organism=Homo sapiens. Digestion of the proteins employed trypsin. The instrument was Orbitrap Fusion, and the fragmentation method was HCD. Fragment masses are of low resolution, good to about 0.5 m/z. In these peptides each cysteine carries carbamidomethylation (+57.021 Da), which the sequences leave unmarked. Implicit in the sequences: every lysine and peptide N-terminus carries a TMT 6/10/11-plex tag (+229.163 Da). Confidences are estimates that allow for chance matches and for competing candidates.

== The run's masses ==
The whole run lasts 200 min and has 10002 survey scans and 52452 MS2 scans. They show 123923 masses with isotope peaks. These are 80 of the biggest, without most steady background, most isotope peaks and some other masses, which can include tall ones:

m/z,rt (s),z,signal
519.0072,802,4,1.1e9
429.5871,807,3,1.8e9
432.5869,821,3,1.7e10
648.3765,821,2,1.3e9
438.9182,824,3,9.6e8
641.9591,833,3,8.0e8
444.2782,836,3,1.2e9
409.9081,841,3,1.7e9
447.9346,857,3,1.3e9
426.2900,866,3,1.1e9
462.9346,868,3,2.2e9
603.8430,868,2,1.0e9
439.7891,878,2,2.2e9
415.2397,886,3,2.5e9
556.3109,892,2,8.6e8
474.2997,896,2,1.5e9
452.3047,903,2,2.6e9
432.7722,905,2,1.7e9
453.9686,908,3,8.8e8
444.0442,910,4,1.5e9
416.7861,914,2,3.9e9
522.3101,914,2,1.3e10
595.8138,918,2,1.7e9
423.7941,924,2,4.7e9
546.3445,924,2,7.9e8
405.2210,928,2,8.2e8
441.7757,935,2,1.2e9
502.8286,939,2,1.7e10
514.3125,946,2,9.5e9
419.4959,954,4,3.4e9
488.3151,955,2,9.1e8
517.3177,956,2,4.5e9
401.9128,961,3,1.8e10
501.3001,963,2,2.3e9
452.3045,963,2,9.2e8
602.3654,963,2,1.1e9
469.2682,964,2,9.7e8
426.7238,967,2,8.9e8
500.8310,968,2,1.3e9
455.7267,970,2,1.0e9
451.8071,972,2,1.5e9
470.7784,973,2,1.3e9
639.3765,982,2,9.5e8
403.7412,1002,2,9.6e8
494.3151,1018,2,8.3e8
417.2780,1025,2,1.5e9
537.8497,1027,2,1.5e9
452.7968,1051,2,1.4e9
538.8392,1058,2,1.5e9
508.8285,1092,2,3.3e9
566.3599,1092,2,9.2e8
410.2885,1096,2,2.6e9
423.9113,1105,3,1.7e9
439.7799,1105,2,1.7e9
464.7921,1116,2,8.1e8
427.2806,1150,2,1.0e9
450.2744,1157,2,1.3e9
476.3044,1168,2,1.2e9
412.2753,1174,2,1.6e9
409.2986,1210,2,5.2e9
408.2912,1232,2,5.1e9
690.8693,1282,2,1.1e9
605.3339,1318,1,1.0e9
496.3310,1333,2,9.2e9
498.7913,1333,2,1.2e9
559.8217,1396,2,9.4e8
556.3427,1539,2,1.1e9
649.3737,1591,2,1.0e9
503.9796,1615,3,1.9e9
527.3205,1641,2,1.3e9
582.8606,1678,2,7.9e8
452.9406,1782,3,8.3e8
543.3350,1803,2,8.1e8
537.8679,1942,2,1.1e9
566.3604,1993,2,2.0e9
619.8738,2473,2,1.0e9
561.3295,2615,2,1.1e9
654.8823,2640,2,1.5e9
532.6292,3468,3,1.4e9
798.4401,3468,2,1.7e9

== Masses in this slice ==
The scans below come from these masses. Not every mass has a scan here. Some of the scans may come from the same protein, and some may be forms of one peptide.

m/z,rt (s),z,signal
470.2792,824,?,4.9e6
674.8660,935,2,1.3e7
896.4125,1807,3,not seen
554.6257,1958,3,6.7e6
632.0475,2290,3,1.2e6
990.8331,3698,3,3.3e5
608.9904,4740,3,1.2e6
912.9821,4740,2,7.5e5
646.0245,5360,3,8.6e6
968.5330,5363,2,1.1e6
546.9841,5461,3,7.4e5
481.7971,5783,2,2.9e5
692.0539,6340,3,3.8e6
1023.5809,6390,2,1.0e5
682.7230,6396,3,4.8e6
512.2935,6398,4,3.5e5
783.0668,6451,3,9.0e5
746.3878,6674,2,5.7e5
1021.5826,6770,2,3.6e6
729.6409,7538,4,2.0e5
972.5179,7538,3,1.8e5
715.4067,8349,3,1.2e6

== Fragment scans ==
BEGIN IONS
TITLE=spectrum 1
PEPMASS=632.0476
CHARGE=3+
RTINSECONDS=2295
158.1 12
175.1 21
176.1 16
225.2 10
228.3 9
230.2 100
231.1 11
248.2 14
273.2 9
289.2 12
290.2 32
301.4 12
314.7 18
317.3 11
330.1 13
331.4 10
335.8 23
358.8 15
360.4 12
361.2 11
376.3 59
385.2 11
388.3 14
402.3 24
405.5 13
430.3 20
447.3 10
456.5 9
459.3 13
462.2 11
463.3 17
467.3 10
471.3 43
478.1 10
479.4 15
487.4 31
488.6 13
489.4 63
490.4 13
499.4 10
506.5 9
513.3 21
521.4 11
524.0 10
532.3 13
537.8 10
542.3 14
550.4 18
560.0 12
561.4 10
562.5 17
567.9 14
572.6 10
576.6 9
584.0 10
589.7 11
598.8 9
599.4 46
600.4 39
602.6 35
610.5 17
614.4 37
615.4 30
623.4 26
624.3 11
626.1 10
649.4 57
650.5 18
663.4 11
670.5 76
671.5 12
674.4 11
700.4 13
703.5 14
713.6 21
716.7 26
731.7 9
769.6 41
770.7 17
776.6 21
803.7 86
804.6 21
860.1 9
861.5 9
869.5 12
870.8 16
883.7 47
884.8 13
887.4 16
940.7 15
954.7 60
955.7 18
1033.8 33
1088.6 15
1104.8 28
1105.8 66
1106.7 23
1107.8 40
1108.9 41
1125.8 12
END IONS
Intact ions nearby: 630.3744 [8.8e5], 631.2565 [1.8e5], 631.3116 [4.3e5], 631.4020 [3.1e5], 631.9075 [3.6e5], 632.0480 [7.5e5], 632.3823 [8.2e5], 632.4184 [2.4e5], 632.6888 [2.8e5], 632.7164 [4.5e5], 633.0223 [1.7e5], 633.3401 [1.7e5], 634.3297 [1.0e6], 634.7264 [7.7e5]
Likeliest peptide: AAVQAVNAHSNILK
Probability correct: 99%
From: MICOS complex subunit MIC60 (IMMT, Q16891)
Peak annotations: 301.4 is b1, 376.3 is y1, 478.1 is b8^2, 489.4 is y2, 490.4 is y2 M+1, 506.5 is y7^2, 599.4 is b4, 602.6 is y3, 670.5 is b5, 671.5 is b5 M+1, 703.5 is b12^2 or y11-H2O^2, 716.7 is y4, 769.6 is b6, 770.7 is b6 M+1, 803.7 is y5, 804.6 is y5 M+1, 883.7 is b7, 884.8 is b7 M+1, 940.7 is y6, 954.7 is b8, 955.7 is b8 M+1, 1125.8 is y8

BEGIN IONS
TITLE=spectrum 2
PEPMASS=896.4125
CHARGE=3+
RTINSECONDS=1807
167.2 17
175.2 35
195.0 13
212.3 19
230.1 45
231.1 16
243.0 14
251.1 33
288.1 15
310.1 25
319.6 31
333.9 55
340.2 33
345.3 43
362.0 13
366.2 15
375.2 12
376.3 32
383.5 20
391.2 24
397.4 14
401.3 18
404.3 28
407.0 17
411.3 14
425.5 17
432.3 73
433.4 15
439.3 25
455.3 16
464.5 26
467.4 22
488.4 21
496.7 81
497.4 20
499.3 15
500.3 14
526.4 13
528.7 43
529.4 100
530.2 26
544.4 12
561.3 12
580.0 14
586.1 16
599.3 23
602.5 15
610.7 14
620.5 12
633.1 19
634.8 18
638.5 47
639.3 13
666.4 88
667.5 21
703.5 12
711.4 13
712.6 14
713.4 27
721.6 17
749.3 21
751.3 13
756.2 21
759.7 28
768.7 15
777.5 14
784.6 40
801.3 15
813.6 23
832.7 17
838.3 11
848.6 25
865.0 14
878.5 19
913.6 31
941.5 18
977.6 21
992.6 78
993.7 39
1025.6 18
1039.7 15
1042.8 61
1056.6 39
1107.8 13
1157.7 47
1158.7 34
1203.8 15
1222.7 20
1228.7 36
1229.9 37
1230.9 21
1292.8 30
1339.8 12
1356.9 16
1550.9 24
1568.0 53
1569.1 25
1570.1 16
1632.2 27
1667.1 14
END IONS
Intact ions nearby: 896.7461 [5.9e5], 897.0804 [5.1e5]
Likeliest peptide: DSPHM[Oxidation]QDPNQADEEAM[Oxidation]TQIIR
Probability correct: 99%
From: Nuclear transcription factor Y subunit alpha (NFYA, P23511)
Peak annotations: 175.2 is y1, 333.9 is b4^2, 345.3 is b1, 401.3 is y3, 404.3 is a2, 432.3 is b2, 433.4 is b2 M+1, 528.7 is b7^2, 529.4 is b3 or y4, 602.5 is y10-H2O^2, 666.4 is b4, 667.5 is b4 M+1, 777.5 is y6, 848.6 is y7, 941.5 is b6, 977.6 is y8, 1056.6 is b7, 1292.8 is y11

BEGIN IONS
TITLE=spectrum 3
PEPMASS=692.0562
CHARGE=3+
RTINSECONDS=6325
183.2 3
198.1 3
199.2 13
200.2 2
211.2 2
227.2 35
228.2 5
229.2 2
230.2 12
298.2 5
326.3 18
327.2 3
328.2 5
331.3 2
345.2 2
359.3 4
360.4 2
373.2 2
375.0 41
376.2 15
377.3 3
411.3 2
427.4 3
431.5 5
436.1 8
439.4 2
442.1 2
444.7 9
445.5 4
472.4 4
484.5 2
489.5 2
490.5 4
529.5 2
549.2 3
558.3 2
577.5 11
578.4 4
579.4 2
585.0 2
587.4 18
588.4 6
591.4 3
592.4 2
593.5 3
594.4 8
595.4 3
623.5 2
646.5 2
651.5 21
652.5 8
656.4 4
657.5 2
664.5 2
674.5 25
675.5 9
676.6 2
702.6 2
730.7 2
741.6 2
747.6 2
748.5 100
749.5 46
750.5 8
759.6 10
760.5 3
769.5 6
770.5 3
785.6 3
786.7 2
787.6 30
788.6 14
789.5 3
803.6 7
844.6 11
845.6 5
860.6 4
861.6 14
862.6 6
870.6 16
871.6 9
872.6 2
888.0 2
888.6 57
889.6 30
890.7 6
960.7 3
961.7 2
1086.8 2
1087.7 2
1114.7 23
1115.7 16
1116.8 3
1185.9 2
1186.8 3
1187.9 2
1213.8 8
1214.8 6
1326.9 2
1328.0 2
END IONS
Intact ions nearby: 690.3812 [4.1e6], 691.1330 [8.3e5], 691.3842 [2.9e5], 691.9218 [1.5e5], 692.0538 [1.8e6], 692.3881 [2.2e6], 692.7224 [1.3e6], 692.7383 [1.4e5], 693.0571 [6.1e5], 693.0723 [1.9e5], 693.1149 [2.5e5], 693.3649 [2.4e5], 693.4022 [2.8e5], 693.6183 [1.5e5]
Likeliest peptide: ELDSITPEVLPGW[Dioxidation]K
Probability correct: 90%
From: MICOS complex subunit MIC60 (IMMT, Q16891)
Peak annotations: 326.3 is y3^2, 359.3 is b1, 375.0 is y4^2, 376.2 is y1, 377.3 is y1 M+1, 431.5 is y5^2, 472.4 is b2, 577.5 is y2-NH3, 578.4 is y2-NH3 M+1, 587.4 is b3, 588.4 is b3 M+1, 594.4 is y2, 595.4 is y2 M+1, 646.5 is a4, 651.5 is y3, 652.5 is y3 M+1, 656.4 is b4-H2O, 657.5 is b4-H2O M+1, 674.5 is b4, 675.5 is b4 M+1, 748.5 is y4, 749.5 is y4 M+1, 759.6 is a5, 769.5 is b5-H2O, 770.5 is b5-H2O M+1, 787.6 is b5, 788.6 is b5 M+1, 844.6 is y5-NH3, 845.6 is y5-NH3 M+1, 860.6 is a6, 861.6 is y5, 862.6 is y5 M+1, 870.6 is b6-H2O, 871.6 is b6-H2O M+1, 888.6 is b6, 889.6 is b6 M+1, 960.7 is y6, 961.7 is y6 M+1, 1114.7 is b8, 1115.7 is b8 M+1, 1186.8 is y8, 1187.9 is y8 M+1, 1213.8 is b9, 1214.8 is b9 M+1, 1326.9 is b10, 1328.0 is b10 M+1

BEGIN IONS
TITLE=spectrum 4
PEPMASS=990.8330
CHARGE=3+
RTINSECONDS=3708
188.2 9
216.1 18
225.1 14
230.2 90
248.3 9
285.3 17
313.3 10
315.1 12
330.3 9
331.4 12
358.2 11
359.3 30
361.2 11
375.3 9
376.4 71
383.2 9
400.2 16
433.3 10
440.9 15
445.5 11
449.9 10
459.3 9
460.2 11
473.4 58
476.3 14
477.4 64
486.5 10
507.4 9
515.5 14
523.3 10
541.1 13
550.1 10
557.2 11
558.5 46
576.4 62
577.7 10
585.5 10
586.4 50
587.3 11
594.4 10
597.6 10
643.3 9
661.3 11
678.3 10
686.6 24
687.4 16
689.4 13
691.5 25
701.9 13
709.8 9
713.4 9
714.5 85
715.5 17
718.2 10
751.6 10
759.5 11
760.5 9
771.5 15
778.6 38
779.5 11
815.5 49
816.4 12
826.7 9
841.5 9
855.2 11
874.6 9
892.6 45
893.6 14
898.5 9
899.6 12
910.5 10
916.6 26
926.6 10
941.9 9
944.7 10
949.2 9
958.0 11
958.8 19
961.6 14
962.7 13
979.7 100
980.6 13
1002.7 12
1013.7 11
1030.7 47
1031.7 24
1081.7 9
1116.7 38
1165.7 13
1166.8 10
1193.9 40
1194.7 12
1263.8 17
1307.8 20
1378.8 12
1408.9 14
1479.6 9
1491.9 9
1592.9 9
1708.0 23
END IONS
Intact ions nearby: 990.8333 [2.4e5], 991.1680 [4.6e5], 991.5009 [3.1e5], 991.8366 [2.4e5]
Likeliest peptide: ENIQTTNYNTALDFHSNSDVTK
Probability correct: 99%
From: Outer kinetochore KNL1 complex subunit KNL1 (KNL1, Q8NG31)
Peak annotations: 331.4 is a1, 359.3 is b1, 376.4 is y1, 473.4 is b2, 477.4 is y2, 558.5 is a3, 576.4 is y3, 586.4 is b3, 587.3 is b3 M+1, 686.6 is a4, 691.5 is y4, 714.5 is b4, 715.5 is b4 M+1, 778.6 is y5, 779.5 is y5 M+1, 815.5 is b5, 816.4 is b5 M+1, 874.6 is y6-H2O, 892.6 is y6, 893.6 is y6 M+1, 899.6 is b6-NH3, 916.6 is b6, 961.6 is y7-H2O, 979.7 is y7, 980.6 is y7 M+1, 1002.7 is a7, 1030.7 is b7, 1031.7 is b7 M+1, 1116.7 is y8, 1165.7 is a8, 1263.8 is y9, 1307.8 is b9, 1378.8 is y10, 1408.9 is b10, 1491.9 is y11, 1592.9 is b12, 1708.0 is b13

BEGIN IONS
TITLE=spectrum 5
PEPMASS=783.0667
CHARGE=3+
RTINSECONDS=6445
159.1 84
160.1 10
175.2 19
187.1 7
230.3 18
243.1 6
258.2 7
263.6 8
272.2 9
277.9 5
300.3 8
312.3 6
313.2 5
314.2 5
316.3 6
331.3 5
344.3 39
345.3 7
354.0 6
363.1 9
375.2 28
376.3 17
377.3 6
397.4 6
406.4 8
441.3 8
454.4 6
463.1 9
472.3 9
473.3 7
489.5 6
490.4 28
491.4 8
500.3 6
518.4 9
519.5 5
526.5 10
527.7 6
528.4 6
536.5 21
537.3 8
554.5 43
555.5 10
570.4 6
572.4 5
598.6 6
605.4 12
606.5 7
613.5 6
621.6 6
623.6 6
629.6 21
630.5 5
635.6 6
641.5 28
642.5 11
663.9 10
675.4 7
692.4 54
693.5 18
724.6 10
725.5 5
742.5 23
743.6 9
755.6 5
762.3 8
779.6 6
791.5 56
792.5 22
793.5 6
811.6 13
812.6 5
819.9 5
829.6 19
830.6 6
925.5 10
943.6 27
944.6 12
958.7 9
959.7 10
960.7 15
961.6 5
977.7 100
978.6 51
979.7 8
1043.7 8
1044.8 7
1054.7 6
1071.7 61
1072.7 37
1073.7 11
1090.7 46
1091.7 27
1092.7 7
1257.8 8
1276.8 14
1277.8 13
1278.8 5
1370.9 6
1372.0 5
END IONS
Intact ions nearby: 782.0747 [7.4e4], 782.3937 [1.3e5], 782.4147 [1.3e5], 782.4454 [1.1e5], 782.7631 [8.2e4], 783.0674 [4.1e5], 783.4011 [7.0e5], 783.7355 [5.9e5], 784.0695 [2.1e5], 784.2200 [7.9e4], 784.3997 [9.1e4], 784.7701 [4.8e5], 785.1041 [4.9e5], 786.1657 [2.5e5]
Likeliest peptide: NPLSTSNQWLWVSDDTVR
Probability correct: 99%
From: Ubiquitin carboxyl-terminal hydrolase 30 (USP30, Q70CQ3)
Peak annotations: 159.1 is immonium W, 175.2 is y1, 316.3 is a1, 344.3 is b1, 375.2 is y3, 441.3 is b2, 472.3 is y4-H2O or b7^2, 490.4 is y4, 491.4 is y4 M+1, 526.5 is a3, 536.5 is b3-H2O, 554.5 is b3, 555.5 is b3 M+1, 605.4 is y5, 613.5 is a4, 623.6 is b4-H2O, 629.6 is b9^2, 641.5 is b4, 642.5 is b4 M+1, 675.4 is y6-NH3, 692.4 is y6, 693.5 is y6 M+1, 724.6 is b5-H2O, 742.5 is b5, 743.6 is b5 M+1, 791.5 is y7, 792.5 is y7 M+1, 811.6 is b6-H2O, 829.6 is b6, 830.6 is b6 M+1, 925.5 is b7-H2O, 943.6 is b7, 944.6 is b7 M+1, 959.7 is y8-H2O, 977.7 is y8, 978.6 is y8 M+1, 1054.7 is b8-NH3, 1071.7 is b8, 1072.7 is b8 M+1, 1090.7 is y9, 1091.7 is y9 M+1, 1257.8 is b9, 1276.8 is y10, 1277.8 is y10 M+1, 1370.9 is b10, 1372.0 is b10 M+1

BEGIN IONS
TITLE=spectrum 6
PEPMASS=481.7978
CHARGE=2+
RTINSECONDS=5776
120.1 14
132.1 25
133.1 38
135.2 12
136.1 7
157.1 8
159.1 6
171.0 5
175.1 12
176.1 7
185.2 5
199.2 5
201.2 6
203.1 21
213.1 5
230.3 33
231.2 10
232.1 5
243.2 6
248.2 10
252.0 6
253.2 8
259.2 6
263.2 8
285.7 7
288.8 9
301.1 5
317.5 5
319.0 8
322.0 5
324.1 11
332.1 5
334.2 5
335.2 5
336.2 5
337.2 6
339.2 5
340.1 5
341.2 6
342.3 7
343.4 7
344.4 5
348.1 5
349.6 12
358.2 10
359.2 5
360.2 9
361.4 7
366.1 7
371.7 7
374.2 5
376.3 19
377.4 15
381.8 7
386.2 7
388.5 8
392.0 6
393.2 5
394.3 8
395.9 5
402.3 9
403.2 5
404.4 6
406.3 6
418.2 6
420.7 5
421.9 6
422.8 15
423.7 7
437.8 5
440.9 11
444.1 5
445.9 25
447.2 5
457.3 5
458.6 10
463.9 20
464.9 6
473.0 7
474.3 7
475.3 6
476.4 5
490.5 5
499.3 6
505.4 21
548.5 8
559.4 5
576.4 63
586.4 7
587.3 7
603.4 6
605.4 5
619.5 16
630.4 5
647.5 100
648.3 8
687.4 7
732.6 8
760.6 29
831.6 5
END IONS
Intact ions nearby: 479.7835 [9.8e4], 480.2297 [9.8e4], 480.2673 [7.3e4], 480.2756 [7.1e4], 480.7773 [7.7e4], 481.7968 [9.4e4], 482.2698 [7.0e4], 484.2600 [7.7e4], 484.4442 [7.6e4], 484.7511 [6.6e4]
Likeliest peptide: FQAALAL
Probability correct: 98%
From: KIF-binding protein (KIFBP, Q96EK5) (or a close relative)
Peak annotations: 120.1 is immonium F, 132.1 is y1, 203.1 is y2, 377.4 is b1, 505.4 is b2, 548.5 is a3, 559.4 is b3-NH3, 576.4 is b3, 586.4 is y6, 630.4 is b4-NH3, 647.5 is b4, 648.3 is b4 M+1, 760.6 is b5, 831.6 is b6

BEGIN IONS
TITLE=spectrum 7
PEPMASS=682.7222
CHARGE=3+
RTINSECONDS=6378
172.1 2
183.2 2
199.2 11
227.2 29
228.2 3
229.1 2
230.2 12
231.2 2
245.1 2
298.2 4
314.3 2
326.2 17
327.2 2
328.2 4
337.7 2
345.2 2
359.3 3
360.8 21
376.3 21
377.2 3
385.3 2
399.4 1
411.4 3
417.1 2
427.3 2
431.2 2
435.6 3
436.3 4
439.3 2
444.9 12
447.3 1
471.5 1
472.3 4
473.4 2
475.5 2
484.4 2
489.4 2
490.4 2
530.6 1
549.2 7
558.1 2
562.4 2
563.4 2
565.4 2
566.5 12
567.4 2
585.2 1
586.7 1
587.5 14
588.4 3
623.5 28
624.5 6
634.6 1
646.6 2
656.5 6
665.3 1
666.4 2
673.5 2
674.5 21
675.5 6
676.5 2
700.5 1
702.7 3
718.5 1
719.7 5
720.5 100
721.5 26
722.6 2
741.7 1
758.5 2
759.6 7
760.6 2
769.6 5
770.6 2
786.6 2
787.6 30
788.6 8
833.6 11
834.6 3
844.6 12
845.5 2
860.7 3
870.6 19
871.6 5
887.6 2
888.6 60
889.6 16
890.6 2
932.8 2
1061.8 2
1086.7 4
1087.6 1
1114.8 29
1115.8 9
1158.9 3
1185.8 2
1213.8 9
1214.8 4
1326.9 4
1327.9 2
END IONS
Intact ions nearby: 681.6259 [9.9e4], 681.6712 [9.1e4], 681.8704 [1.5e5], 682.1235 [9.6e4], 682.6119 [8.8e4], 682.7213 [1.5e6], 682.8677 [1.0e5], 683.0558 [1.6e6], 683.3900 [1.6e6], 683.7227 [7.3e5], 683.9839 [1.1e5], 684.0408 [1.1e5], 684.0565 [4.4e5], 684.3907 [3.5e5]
Against scan 3, this peptide measures about 28.00 Da lighter. The peaks in common include that scan's b3, b4, b5, b6, b8, b9, b10 and y1. Moved by the same mass, divided by the ion's charge: scan 3's y2 to 566.5, y3 to 623.5, y4 to 720.5, y4^2 to 360.8, y5 to 833.6.
Likeliest peptide: ELDSITPEVLPGW[Trp->Kynurenin]K
Probability correct: 90%
From: MICOS complex subunit MIC60 (IMMT, Q16891)
Peak annotations: 360.8 is y4^2, 376.3 is y1, 377.2 is y1 M+1, 444.9 is b6^2, 472.3 is b2, 566.5 is y2, 567.4 is y2 M+1, 587.5 is b3, 588.4 is b3 M+1, 623.5 is y3, 624.5 is y3 M+1, 656.5 is b4-H2O, 674.5 is b4, 675.5 is b4 M+1, 720.5 is y4, 721.5 is y4 M+1, 759.6 is a5, 769.6 is b5-H2O, 770.6 is b5-H2O M+1, 787.6 is b5, 788.6 is b5 M+1, 833.6 is y5, 834.6 is y5 M+1, 844.6 is y13^2, 860.7 is a6, 870.6 is b6-H2O, 871.6 is b6-H2O M+1, 888.6 is b6, 889.6 is b6 M+1, 932.8 is y6, 1114.8 is b8, 1115.8 is b8 M+1, 1158.9 is y8, 1213.8 is b9, 1214.8 is b9 M+1, 1326.9 is b10, 1327.9 is b10 M+1

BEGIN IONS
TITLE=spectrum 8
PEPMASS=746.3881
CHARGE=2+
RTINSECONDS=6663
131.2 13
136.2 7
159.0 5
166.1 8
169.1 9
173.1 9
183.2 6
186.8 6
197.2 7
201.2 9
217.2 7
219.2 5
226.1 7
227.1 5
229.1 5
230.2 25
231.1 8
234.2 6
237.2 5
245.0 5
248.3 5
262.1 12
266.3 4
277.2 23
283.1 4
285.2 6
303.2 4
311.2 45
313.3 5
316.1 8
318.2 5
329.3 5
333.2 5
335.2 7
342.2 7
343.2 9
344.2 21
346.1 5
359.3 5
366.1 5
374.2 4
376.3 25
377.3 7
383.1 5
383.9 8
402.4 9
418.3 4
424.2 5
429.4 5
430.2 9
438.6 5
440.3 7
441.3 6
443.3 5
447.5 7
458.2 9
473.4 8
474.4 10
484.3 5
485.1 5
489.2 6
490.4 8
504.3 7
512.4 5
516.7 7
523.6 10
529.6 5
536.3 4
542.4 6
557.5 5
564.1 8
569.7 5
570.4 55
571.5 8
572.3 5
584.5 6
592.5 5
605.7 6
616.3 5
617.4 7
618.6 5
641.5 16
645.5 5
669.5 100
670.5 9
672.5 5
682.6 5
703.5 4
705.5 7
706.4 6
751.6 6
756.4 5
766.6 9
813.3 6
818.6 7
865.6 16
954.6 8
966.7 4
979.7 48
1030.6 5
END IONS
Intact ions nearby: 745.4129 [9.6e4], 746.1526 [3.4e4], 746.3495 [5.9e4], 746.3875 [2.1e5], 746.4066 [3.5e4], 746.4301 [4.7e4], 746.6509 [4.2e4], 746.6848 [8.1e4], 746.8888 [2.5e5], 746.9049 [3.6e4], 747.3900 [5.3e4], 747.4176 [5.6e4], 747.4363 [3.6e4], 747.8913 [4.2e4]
Likeliest peptide: NPEVPVNFAEF
Probability correct: 99%
From: High mobility group protein B3 (HMGB3, O15347)
Peak annotations: 166.1 is y1, 277.2 is y2-H2O, 344.2 is b1, 542.4 is a3, 570.4 is b3, 571.5 is b3 M+1, 641.5 is a4, 669.5 is b4, 670.5 is b4 M+1, 766.6 is b5, 865.6 is b6, 979.7 is b7

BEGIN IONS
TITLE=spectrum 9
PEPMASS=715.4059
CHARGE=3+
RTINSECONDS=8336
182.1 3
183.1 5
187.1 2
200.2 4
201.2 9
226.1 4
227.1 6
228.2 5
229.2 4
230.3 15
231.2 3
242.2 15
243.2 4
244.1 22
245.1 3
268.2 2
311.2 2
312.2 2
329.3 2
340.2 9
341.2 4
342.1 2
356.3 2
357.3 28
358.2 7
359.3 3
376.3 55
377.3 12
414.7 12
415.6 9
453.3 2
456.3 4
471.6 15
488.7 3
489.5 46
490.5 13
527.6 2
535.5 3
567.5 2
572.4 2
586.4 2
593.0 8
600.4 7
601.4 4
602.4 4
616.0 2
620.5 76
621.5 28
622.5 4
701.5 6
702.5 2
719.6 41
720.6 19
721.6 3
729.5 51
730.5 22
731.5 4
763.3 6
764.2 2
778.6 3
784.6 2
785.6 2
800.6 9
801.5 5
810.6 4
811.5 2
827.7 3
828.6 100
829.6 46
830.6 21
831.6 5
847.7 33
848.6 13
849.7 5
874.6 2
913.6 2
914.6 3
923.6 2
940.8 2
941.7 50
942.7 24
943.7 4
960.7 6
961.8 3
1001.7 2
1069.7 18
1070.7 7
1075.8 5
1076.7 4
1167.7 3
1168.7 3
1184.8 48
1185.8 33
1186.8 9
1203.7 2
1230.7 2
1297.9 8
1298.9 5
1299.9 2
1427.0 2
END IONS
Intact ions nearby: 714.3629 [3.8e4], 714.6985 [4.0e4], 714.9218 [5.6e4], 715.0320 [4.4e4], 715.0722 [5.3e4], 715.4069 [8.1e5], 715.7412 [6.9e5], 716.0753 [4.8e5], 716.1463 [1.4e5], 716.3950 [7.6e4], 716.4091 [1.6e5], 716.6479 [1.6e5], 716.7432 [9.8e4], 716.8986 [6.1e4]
Likeliest peptide: PSGEEVLQDIQVMLK
Probability correct: 99%
From: DNA replication licensing factor MCM5 (MCM5, P33992)
Peak annotations: 376.3 is y1, 377.3 is y1 M+1, 414.7 is b6^2, 471.6 is b7^2, 489.5 is y2, 490.5 is y2 M+1, 535.5 is b8^2, 593.0 is b9^2, 600.4 is b4, 601.4 is b4 M+1, 620.5 is y3, 621.5 is y3 M+1, 719.6 is y4, 720.6 is y4 M+1, 729.5 is b5, 730.5 is b5 M+1, 800.6 is a6, 810.6 is b6-H2O, 811.5 is b6-H2O M+1, 828.6 is b6 or b13^2, 847.7 is y5, 848.6 is y5 M+1, 923.6 is b7-H2O, 941.7 is b7, 942.7 is b7 M+1, 960.7 is y6, 961.8 is y6 M+1, 1069.7 is b8, 1070.7 is b8 M+1, 1075.8 is y7, 1076.7 is y7 M+1, 1167.7 is b9-NH3, 1184.8 is b9, 1185.8 is b9 M+1, 1203.7 is y8, 1297.9 is b10

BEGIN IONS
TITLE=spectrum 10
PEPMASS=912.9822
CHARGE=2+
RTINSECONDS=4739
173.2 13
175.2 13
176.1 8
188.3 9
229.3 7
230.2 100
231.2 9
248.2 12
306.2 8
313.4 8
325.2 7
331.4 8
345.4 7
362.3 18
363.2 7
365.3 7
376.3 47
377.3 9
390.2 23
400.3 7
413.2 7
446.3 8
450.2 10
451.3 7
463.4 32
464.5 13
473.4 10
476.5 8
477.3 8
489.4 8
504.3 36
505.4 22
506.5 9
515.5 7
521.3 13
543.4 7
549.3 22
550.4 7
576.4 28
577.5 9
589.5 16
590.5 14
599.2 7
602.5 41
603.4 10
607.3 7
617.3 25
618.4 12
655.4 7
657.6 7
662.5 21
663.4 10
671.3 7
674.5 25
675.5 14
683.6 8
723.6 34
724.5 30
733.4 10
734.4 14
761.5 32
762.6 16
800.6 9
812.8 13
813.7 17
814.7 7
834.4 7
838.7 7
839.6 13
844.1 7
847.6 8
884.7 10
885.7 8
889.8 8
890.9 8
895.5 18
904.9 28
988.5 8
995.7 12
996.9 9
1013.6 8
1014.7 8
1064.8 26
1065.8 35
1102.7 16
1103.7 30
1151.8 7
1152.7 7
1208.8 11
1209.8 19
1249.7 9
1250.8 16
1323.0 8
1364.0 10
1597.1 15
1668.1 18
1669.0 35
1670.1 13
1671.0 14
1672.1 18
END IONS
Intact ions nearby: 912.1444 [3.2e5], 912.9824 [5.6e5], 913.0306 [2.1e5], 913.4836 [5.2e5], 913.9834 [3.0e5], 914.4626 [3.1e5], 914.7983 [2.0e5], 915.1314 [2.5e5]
Likeliest peptide: CNLGSPEDFLSK
Probability correct: 99%
From: ATP-dependent RNA helicase DHX29 (DHX29, Q7Z478)
Peak annotations: 362.3 is a1, 376.3 is y1, 377.3 is y1 M+1, 390.2 is b1, 446.3 is y2-NH3, 463.4 is y2, 464.5 is y2 M+1, 476.5 is a2, 504.3 is b2, 576.4 is y3, 577.5 is y3 M+1, 589.5 is a3, 599.2 is b3-H2O, 617.3 is b3, 618.4 is b3 M+1, 657.6 is b4-NH3, 674.5 is b4, 675.5 is b4 M+1, 723.6 is y4, 733.4 is a5, 761.5 is b5, 762.6 is b5 M+1, 838.7 is y5, 1064.8 is y7, 1102.7 is b8, 1151.8 is y8, 1208.8 is y9, 1249.7 is b9

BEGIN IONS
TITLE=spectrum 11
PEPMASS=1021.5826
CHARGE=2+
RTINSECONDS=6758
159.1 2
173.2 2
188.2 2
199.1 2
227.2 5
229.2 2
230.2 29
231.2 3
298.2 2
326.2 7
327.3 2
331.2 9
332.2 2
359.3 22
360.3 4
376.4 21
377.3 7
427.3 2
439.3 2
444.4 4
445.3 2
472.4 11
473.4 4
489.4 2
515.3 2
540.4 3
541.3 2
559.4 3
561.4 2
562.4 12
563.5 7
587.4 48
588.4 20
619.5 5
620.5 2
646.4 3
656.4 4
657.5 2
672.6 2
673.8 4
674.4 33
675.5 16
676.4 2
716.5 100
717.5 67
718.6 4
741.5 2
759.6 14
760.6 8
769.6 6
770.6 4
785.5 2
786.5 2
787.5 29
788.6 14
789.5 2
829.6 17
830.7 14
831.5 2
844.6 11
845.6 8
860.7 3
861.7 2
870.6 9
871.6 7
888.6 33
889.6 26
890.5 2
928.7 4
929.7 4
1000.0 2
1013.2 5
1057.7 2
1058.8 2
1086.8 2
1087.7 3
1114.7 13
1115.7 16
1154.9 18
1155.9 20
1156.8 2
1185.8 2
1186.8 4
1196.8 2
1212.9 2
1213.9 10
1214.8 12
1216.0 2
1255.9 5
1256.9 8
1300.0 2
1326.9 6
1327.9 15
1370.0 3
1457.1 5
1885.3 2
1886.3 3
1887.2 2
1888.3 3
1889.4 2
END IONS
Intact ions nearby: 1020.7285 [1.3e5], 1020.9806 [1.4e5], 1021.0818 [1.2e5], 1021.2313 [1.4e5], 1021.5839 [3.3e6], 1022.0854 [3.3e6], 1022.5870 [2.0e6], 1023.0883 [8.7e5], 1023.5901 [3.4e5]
Compared with scan 7, this peptide measures about 3.99 Da lighter. Shared peaks include scan 7's b3, b4, b5, b6, b8, b9, b10 and y1. Shifted by that mass: that scan's y2 to 562.4, y3 to 619.5, y4 to 716.5, y5 to 829.6, y6 to 928.7.
Likeliest peptide: ELDSITPEVLPGWK
Probability correct: 99%
From: MICOS complex subunit MIC60 (IMMT, Q16891)
Peak annotations: 159.1 is immonium W, 331.2 is a1, 359.3 is b1, 360.3 is b1 M+1, 376.4 is y1, 377.3 is y1 M+1, 444.4 is a2, 472.4 is b2, 473.4 is b2 M+1, 559.4 is a3, 562.4 is y2, 587.4 is b3, 588.4 is b3 M+1, 619.5 is y3, 620.5 is y3 M+1, 646.4 is a4, 656.4 is b4-H2O, 657.5 is b4-H2O M+1, 674.4 is b4, 675.5 is b4 M+1, 716.5 is y4, 759.6 is a5, 769.6 is b5-H2O, 770.6 is b5-H2O M+1, 787.5 is b5, 788.6 is b5 M+1, 829.6 is y5, 860.7 is a6, 870.6 is b6-H2O, 888.6 is b6, 928.7 is y6, 1114.7 is b8, 1154.9 is y8, 1213.9 is b9, 1255.9 is y9, 1326.9 is b10

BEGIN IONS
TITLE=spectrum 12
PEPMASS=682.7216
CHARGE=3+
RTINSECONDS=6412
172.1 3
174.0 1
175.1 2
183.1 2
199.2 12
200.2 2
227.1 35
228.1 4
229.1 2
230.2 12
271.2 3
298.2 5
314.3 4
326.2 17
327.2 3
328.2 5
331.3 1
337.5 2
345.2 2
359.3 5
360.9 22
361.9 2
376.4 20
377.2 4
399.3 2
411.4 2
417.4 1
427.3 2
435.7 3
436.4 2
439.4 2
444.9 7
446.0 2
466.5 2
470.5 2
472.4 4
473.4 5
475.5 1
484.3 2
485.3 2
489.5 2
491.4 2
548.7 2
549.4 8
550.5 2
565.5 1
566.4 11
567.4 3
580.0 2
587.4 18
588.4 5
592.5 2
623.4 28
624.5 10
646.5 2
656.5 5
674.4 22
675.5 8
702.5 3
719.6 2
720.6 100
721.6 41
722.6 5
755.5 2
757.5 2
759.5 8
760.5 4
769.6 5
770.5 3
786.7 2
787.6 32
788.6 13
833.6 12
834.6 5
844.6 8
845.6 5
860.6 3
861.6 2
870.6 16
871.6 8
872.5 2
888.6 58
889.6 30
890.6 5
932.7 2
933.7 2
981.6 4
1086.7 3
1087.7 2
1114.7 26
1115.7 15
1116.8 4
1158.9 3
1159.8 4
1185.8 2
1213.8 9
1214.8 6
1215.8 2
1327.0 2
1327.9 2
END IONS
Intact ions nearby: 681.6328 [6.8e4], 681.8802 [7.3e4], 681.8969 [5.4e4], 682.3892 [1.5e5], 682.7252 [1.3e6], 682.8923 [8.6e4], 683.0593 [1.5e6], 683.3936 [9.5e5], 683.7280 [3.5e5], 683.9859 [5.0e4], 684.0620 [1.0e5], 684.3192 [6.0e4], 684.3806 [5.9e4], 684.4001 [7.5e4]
Same precursor as scan 7. Shared peaks include scan 7's y1, y2, y3, y4, y4^2, y5, y8 and y13^2.
Likeliest peptide: ELDSITPEVLPGW[Trp->Kynurenin]K
Probability correct: 90%
From: MICOS complex subunit MIC60 (IMMT, Q16891)
Peak annotations: 360.9 is y4^2, 376.4 is y1, 377.2 is y1 M+1, 472.4 is b2, 566.4 is y2, 567.4 is y2 M+1, 587.4 is b3, 588.4 is b3 M+1, 623.4 is y3, 624.5 is y3 M+1, 656.5 is b4-H2O, 674.4 is b4, 675.5 is b4 M+1, 702.5 is y4-H2O, 720.6 is y4, 721.6 is y4 M+1, 759.5 is a5, 769.6 is b5-H2O, 770.5 is b5-H2O M+1, 787.6 is b5, 788.6 is b5 M+1, 833.6 is y5, 834.6 is y5 M+1, 844.6 is y13^2, 860.6 is a6, 870.6 is b6-H2O, 871.6 is b6-H2O M+1, 888.6 is b6, 889.6 is b6 M+1, 1114.7 is b8, 1115.7 is b8 M+1, 1158.9 is y8, 1213.8 is b9, 1214.8 is b9 M+1, 1327.0 is b10, 1327.9 is b10 M+1

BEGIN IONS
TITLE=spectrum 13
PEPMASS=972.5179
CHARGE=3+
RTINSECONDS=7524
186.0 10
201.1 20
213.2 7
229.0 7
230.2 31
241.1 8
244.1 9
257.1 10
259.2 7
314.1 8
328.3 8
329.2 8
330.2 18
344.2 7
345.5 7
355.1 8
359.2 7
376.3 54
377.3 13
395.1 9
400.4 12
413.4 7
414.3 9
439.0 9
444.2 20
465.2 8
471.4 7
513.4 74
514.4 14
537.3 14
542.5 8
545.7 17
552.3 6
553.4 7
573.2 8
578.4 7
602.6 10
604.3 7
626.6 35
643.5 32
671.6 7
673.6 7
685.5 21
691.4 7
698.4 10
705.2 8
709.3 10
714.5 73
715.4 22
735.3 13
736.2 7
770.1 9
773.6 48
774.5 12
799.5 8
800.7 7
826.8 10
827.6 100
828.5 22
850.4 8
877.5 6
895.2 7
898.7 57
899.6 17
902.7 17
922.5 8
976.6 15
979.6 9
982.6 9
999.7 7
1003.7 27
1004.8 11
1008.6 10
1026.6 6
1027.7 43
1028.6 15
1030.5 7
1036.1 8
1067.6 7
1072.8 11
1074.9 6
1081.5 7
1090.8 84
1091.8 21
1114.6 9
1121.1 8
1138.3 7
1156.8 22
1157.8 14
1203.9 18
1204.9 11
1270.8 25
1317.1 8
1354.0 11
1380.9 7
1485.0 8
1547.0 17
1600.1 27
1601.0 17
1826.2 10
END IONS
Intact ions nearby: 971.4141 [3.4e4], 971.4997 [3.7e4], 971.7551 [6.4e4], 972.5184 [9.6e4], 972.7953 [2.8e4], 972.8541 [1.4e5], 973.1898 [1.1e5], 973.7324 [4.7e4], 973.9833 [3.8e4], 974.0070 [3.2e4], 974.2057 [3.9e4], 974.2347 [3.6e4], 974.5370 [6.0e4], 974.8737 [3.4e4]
Likeliest peptide: LGAGDAIAEENVDDIISTEFIHK
Probability correct: 99%
From: Mitoguardin 1 (MIGA1, Q8NAN2)
Peak annotations: 314.1 is y3^2, 376.3 is y1, 377.3 is y1 M+1, 400.4 is b2, 471.4 is b3, 513.4 is y2, 514.4 is y2 M+1, 602.6 is y8^2, 626.6 is y3, 643.5 is b5, 673.6 is y15^3, 685.5 is b12^2, 714.5 is b6, 715.4 is b6 M+1, 773.6 is y4, 774.5 is y4 M+1, 827.6 is b7, 828.5 is b7 M+1, 898.7 is b8, 899.6 is b8 M+1, 902.7 is y5, 999.7 is a9, 1003.7 is y6, 1004.8 is y6 M+1, 1027.7 is b9, 1028.6 is b9 M+1, 1090.8 is y7, 1091.8 is y7 M+1, 1156.8 is b10, 1157.8 is b10 M+1, 1203.9 is y8, 1204.9 is y8 M+1, 1270.8 is b11 or b22^2, 1317.1 is y9, 1485.0 is b13, 1547.0 is y11, 1826.2 is b16

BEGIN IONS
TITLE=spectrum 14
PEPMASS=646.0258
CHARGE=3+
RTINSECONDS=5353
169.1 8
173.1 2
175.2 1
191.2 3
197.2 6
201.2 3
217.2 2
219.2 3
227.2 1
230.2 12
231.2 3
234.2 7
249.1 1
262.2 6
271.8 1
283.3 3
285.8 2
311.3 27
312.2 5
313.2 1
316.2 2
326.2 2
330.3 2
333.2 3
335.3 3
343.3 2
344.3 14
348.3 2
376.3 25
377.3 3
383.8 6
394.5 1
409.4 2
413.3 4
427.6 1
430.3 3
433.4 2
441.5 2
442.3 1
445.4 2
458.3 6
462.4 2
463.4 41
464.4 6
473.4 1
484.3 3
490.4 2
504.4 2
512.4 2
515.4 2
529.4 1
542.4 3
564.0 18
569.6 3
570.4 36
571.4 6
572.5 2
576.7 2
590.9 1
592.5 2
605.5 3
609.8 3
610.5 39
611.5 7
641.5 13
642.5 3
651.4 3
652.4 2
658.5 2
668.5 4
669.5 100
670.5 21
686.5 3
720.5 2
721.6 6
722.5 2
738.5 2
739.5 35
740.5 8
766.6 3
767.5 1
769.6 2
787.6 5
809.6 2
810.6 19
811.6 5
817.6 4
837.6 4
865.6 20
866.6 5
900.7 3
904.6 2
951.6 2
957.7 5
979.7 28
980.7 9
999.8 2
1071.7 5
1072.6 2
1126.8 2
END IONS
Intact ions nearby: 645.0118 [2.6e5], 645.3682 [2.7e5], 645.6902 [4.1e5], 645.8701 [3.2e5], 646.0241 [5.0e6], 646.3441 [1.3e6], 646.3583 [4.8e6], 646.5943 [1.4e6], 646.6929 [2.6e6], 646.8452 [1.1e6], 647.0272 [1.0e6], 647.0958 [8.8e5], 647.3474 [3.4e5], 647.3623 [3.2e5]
Compared with scan 8, this peptide measures about 444.29 Da heavier. Shared peaks include scan 8's b1, b3, b4, b5, b6 and b7. Moved by the same mass: that scan's y1 to 610.5 (y3 here).
Likeliest peptide: NPEVPVNFAEFSK
Probability correct: 99%
From: High mobility group protein B3 (HMGB3, O15347)
Peak annotations: 344.3 is b1, 376.3 is y1, 377.3 is y1 M+1, 413.3 is a2, 433.4 is b6^2, 445.4 is y2-H2O, 463.4 is y2, 464.4 is y2 M+1, 542.4 is a3, 564.0 is b8^2, 570.4 is b3, 571.4 is b3 M+1, 610.5 is y3, 611.5 is y3 M+1, 641.5 is a4, 669.5 is b4, 670.5 is b4 M+1, 721.6 is y4-H2O, 722.5 is y4-H2O M+1, 739.5 is y4, 740.5 is y4 M+1, 766.6 is b5, 767.5 is b5 M+1, 810.6 is y5, 811.6 is y5 M+1, 865.6 is b6, 866.6 is b6 M+1, 957.7 is y6, 979.7 is b7, 980.7 is b7 M+1, 1071.7 is y7, 1072.6 is y7 M+1, 1126.8 is b8

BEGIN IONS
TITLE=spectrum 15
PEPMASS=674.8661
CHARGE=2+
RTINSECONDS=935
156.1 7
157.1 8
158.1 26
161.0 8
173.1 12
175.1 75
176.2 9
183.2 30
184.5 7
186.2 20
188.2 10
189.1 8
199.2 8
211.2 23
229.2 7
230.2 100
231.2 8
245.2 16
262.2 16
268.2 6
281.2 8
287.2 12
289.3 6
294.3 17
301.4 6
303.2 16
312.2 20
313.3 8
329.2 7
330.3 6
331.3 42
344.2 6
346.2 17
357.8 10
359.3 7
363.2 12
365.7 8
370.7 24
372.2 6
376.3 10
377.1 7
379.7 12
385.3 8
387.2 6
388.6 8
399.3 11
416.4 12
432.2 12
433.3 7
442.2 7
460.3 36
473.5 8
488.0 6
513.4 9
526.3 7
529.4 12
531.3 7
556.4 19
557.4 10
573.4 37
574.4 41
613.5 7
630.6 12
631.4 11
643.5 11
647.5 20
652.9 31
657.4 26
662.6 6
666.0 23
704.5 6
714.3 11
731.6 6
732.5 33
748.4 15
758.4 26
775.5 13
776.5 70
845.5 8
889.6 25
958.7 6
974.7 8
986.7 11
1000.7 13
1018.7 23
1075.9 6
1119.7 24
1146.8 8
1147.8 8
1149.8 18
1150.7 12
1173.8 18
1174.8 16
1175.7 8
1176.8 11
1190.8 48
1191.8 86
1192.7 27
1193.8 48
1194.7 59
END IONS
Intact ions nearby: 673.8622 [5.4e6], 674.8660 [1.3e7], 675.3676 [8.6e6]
Likeliest peptide: TENTTPITSR
Probability correct: 99%
From: Nucleoside diphosphate-linked moiety X motif 6 (NUDT6, P53370)
Peak annotations: 157.1 is y1-H2O, 175.1 is y1, 262.2 is y2, 303.2 is a1, 331.3 is b1, 346.2 is y3-NH3, 363.2 is y3, 460.3 is b2, 556.4 is b3-H2O or y5-NH3, 573.4 is y5, 574.4 is b3, 647.5 is a4, 657.4 is b4-H2O or y6-NH3, 666.0 is precursor-H2O^2, 758.4 is b5-H2O or y7-NH3, 775.5 is y7, 776.5 is b5, 889.6 is y8, 958.7 is a7, 986.7 is b7, 1018.7 is y9

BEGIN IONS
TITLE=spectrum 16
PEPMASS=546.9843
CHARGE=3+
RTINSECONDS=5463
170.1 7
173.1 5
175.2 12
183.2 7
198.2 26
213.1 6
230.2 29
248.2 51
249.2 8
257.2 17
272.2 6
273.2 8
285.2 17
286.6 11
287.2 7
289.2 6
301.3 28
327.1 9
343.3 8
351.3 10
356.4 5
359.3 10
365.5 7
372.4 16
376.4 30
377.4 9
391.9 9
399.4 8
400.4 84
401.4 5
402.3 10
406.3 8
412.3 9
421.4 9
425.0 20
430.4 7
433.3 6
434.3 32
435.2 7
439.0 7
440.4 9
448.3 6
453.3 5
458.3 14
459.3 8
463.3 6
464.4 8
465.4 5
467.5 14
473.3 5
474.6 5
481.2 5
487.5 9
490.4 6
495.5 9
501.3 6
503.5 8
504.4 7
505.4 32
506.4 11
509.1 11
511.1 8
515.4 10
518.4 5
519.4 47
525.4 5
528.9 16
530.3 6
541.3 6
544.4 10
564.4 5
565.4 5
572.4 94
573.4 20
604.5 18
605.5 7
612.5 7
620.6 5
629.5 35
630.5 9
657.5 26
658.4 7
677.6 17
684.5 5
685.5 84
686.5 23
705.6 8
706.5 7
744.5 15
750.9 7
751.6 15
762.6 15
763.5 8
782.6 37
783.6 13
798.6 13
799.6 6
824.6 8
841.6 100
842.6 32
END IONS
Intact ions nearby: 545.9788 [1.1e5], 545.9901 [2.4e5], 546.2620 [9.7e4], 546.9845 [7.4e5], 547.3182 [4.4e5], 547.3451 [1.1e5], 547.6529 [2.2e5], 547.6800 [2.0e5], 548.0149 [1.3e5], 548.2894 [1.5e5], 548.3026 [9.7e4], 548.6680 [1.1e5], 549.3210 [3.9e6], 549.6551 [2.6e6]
Likeliest peptide: EVNLLPDNLLNR
Probability correct: 99%
From: [Pyruvate dehydrogenase (acetyl-transferring)] kinase isozyme 3, mitochondrial (PDK3, Q15120)
Peak annotations: 175.2 is y1, 289.2 is y2, 359.3 is b1, 402.3 is y3, 421.4 is y7^2, 430.4 is a2, 440.4 is b2-H2O, 458.3 is b2, 515.4 is y4, 544.4 is a3, 572.4 is b3, 573.4 is b3 M+1, 629.5 is y5, 630.5 is y5 M+1, 685.5 is b4, 686.5 is b4 M+1, 744.5 is y6, 798.6 is b5, 799.6 is b5 M+1, 841.6 is y7, 842.6 is y7 M+1

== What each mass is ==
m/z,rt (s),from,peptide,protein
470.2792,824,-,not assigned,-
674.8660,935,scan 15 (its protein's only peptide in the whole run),TENTTPITSR,NUDT6 (rests on one peptide)
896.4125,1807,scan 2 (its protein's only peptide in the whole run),DSPHM[Oxidation]QDPNQADEEAM[Oxidation]TQIIR,NFYA (rests on one peptide)
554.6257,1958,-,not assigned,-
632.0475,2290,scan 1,AAVQAVNAHSNILK,IMMT
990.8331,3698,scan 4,ENIQTTNYNTALDFHSNSDVTK,KNL1
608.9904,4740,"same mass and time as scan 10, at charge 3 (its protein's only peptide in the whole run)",CNLGSPEDFLSK,DHX29 (rests on one peptide)
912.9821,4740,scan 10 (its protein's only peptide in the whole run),CNLGSPEDFLSK,DHX29 (rests on one peptide)
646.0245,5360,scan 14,NPEVPVNFAEFSK,HMGB3
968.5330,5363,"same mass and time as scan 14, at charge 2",NPEVPVNFAEFSK,HMGB3
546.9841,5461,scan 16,EVNLLPDNLLNR,PDK3
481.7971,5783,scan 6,FQAALAL,KIFBP (or a close relative)
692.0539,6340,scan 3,ELDSITPEVLPGW[Dioxidation]K,IMMT
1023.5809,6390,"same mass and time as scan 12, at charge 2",ELDSITPEVLPGW[Trp->Kynurenin]K,IMMT
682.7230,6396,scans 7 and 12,ELDSITPEVLPGW[Trp->Kynurenin]K,IMMT
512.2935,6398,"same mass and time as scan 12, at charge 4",ELDSITPEVLPGW[Trp->Kynurenin]K,IMMT
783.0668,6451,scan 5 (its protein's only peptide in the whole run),NPLSTSNQWLWVSDDTVR,USP30 (rests on one peptide)
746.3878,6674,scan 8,NPEVPVNFAEF,HMGB3
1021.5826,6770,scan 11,ELDSITPEVLPGWK,IMMT
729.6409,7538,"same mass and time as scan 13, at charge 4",LGAGDAIAEENVDDIISTEFIHK,MIGA1
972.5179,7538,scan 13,LGAGDAIAEENVDDIISTEFIHK,MIGA1
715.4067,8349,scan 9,PSGEEVLQDIQVMLK,MCM5

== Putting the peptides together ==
- Scans 1, 3, 7, 11 and 12: 2 peptides of MICOS complex subunit MIC60 (IMMT, Q16891). These scans cover residues 244-257 and 372-385 of its 758 residues.
- Scans 8 and 14: 2 peptides of High mobility group protein B3 (HMGB3, O15347). These scans cover residues 31-43 of its 200 residues.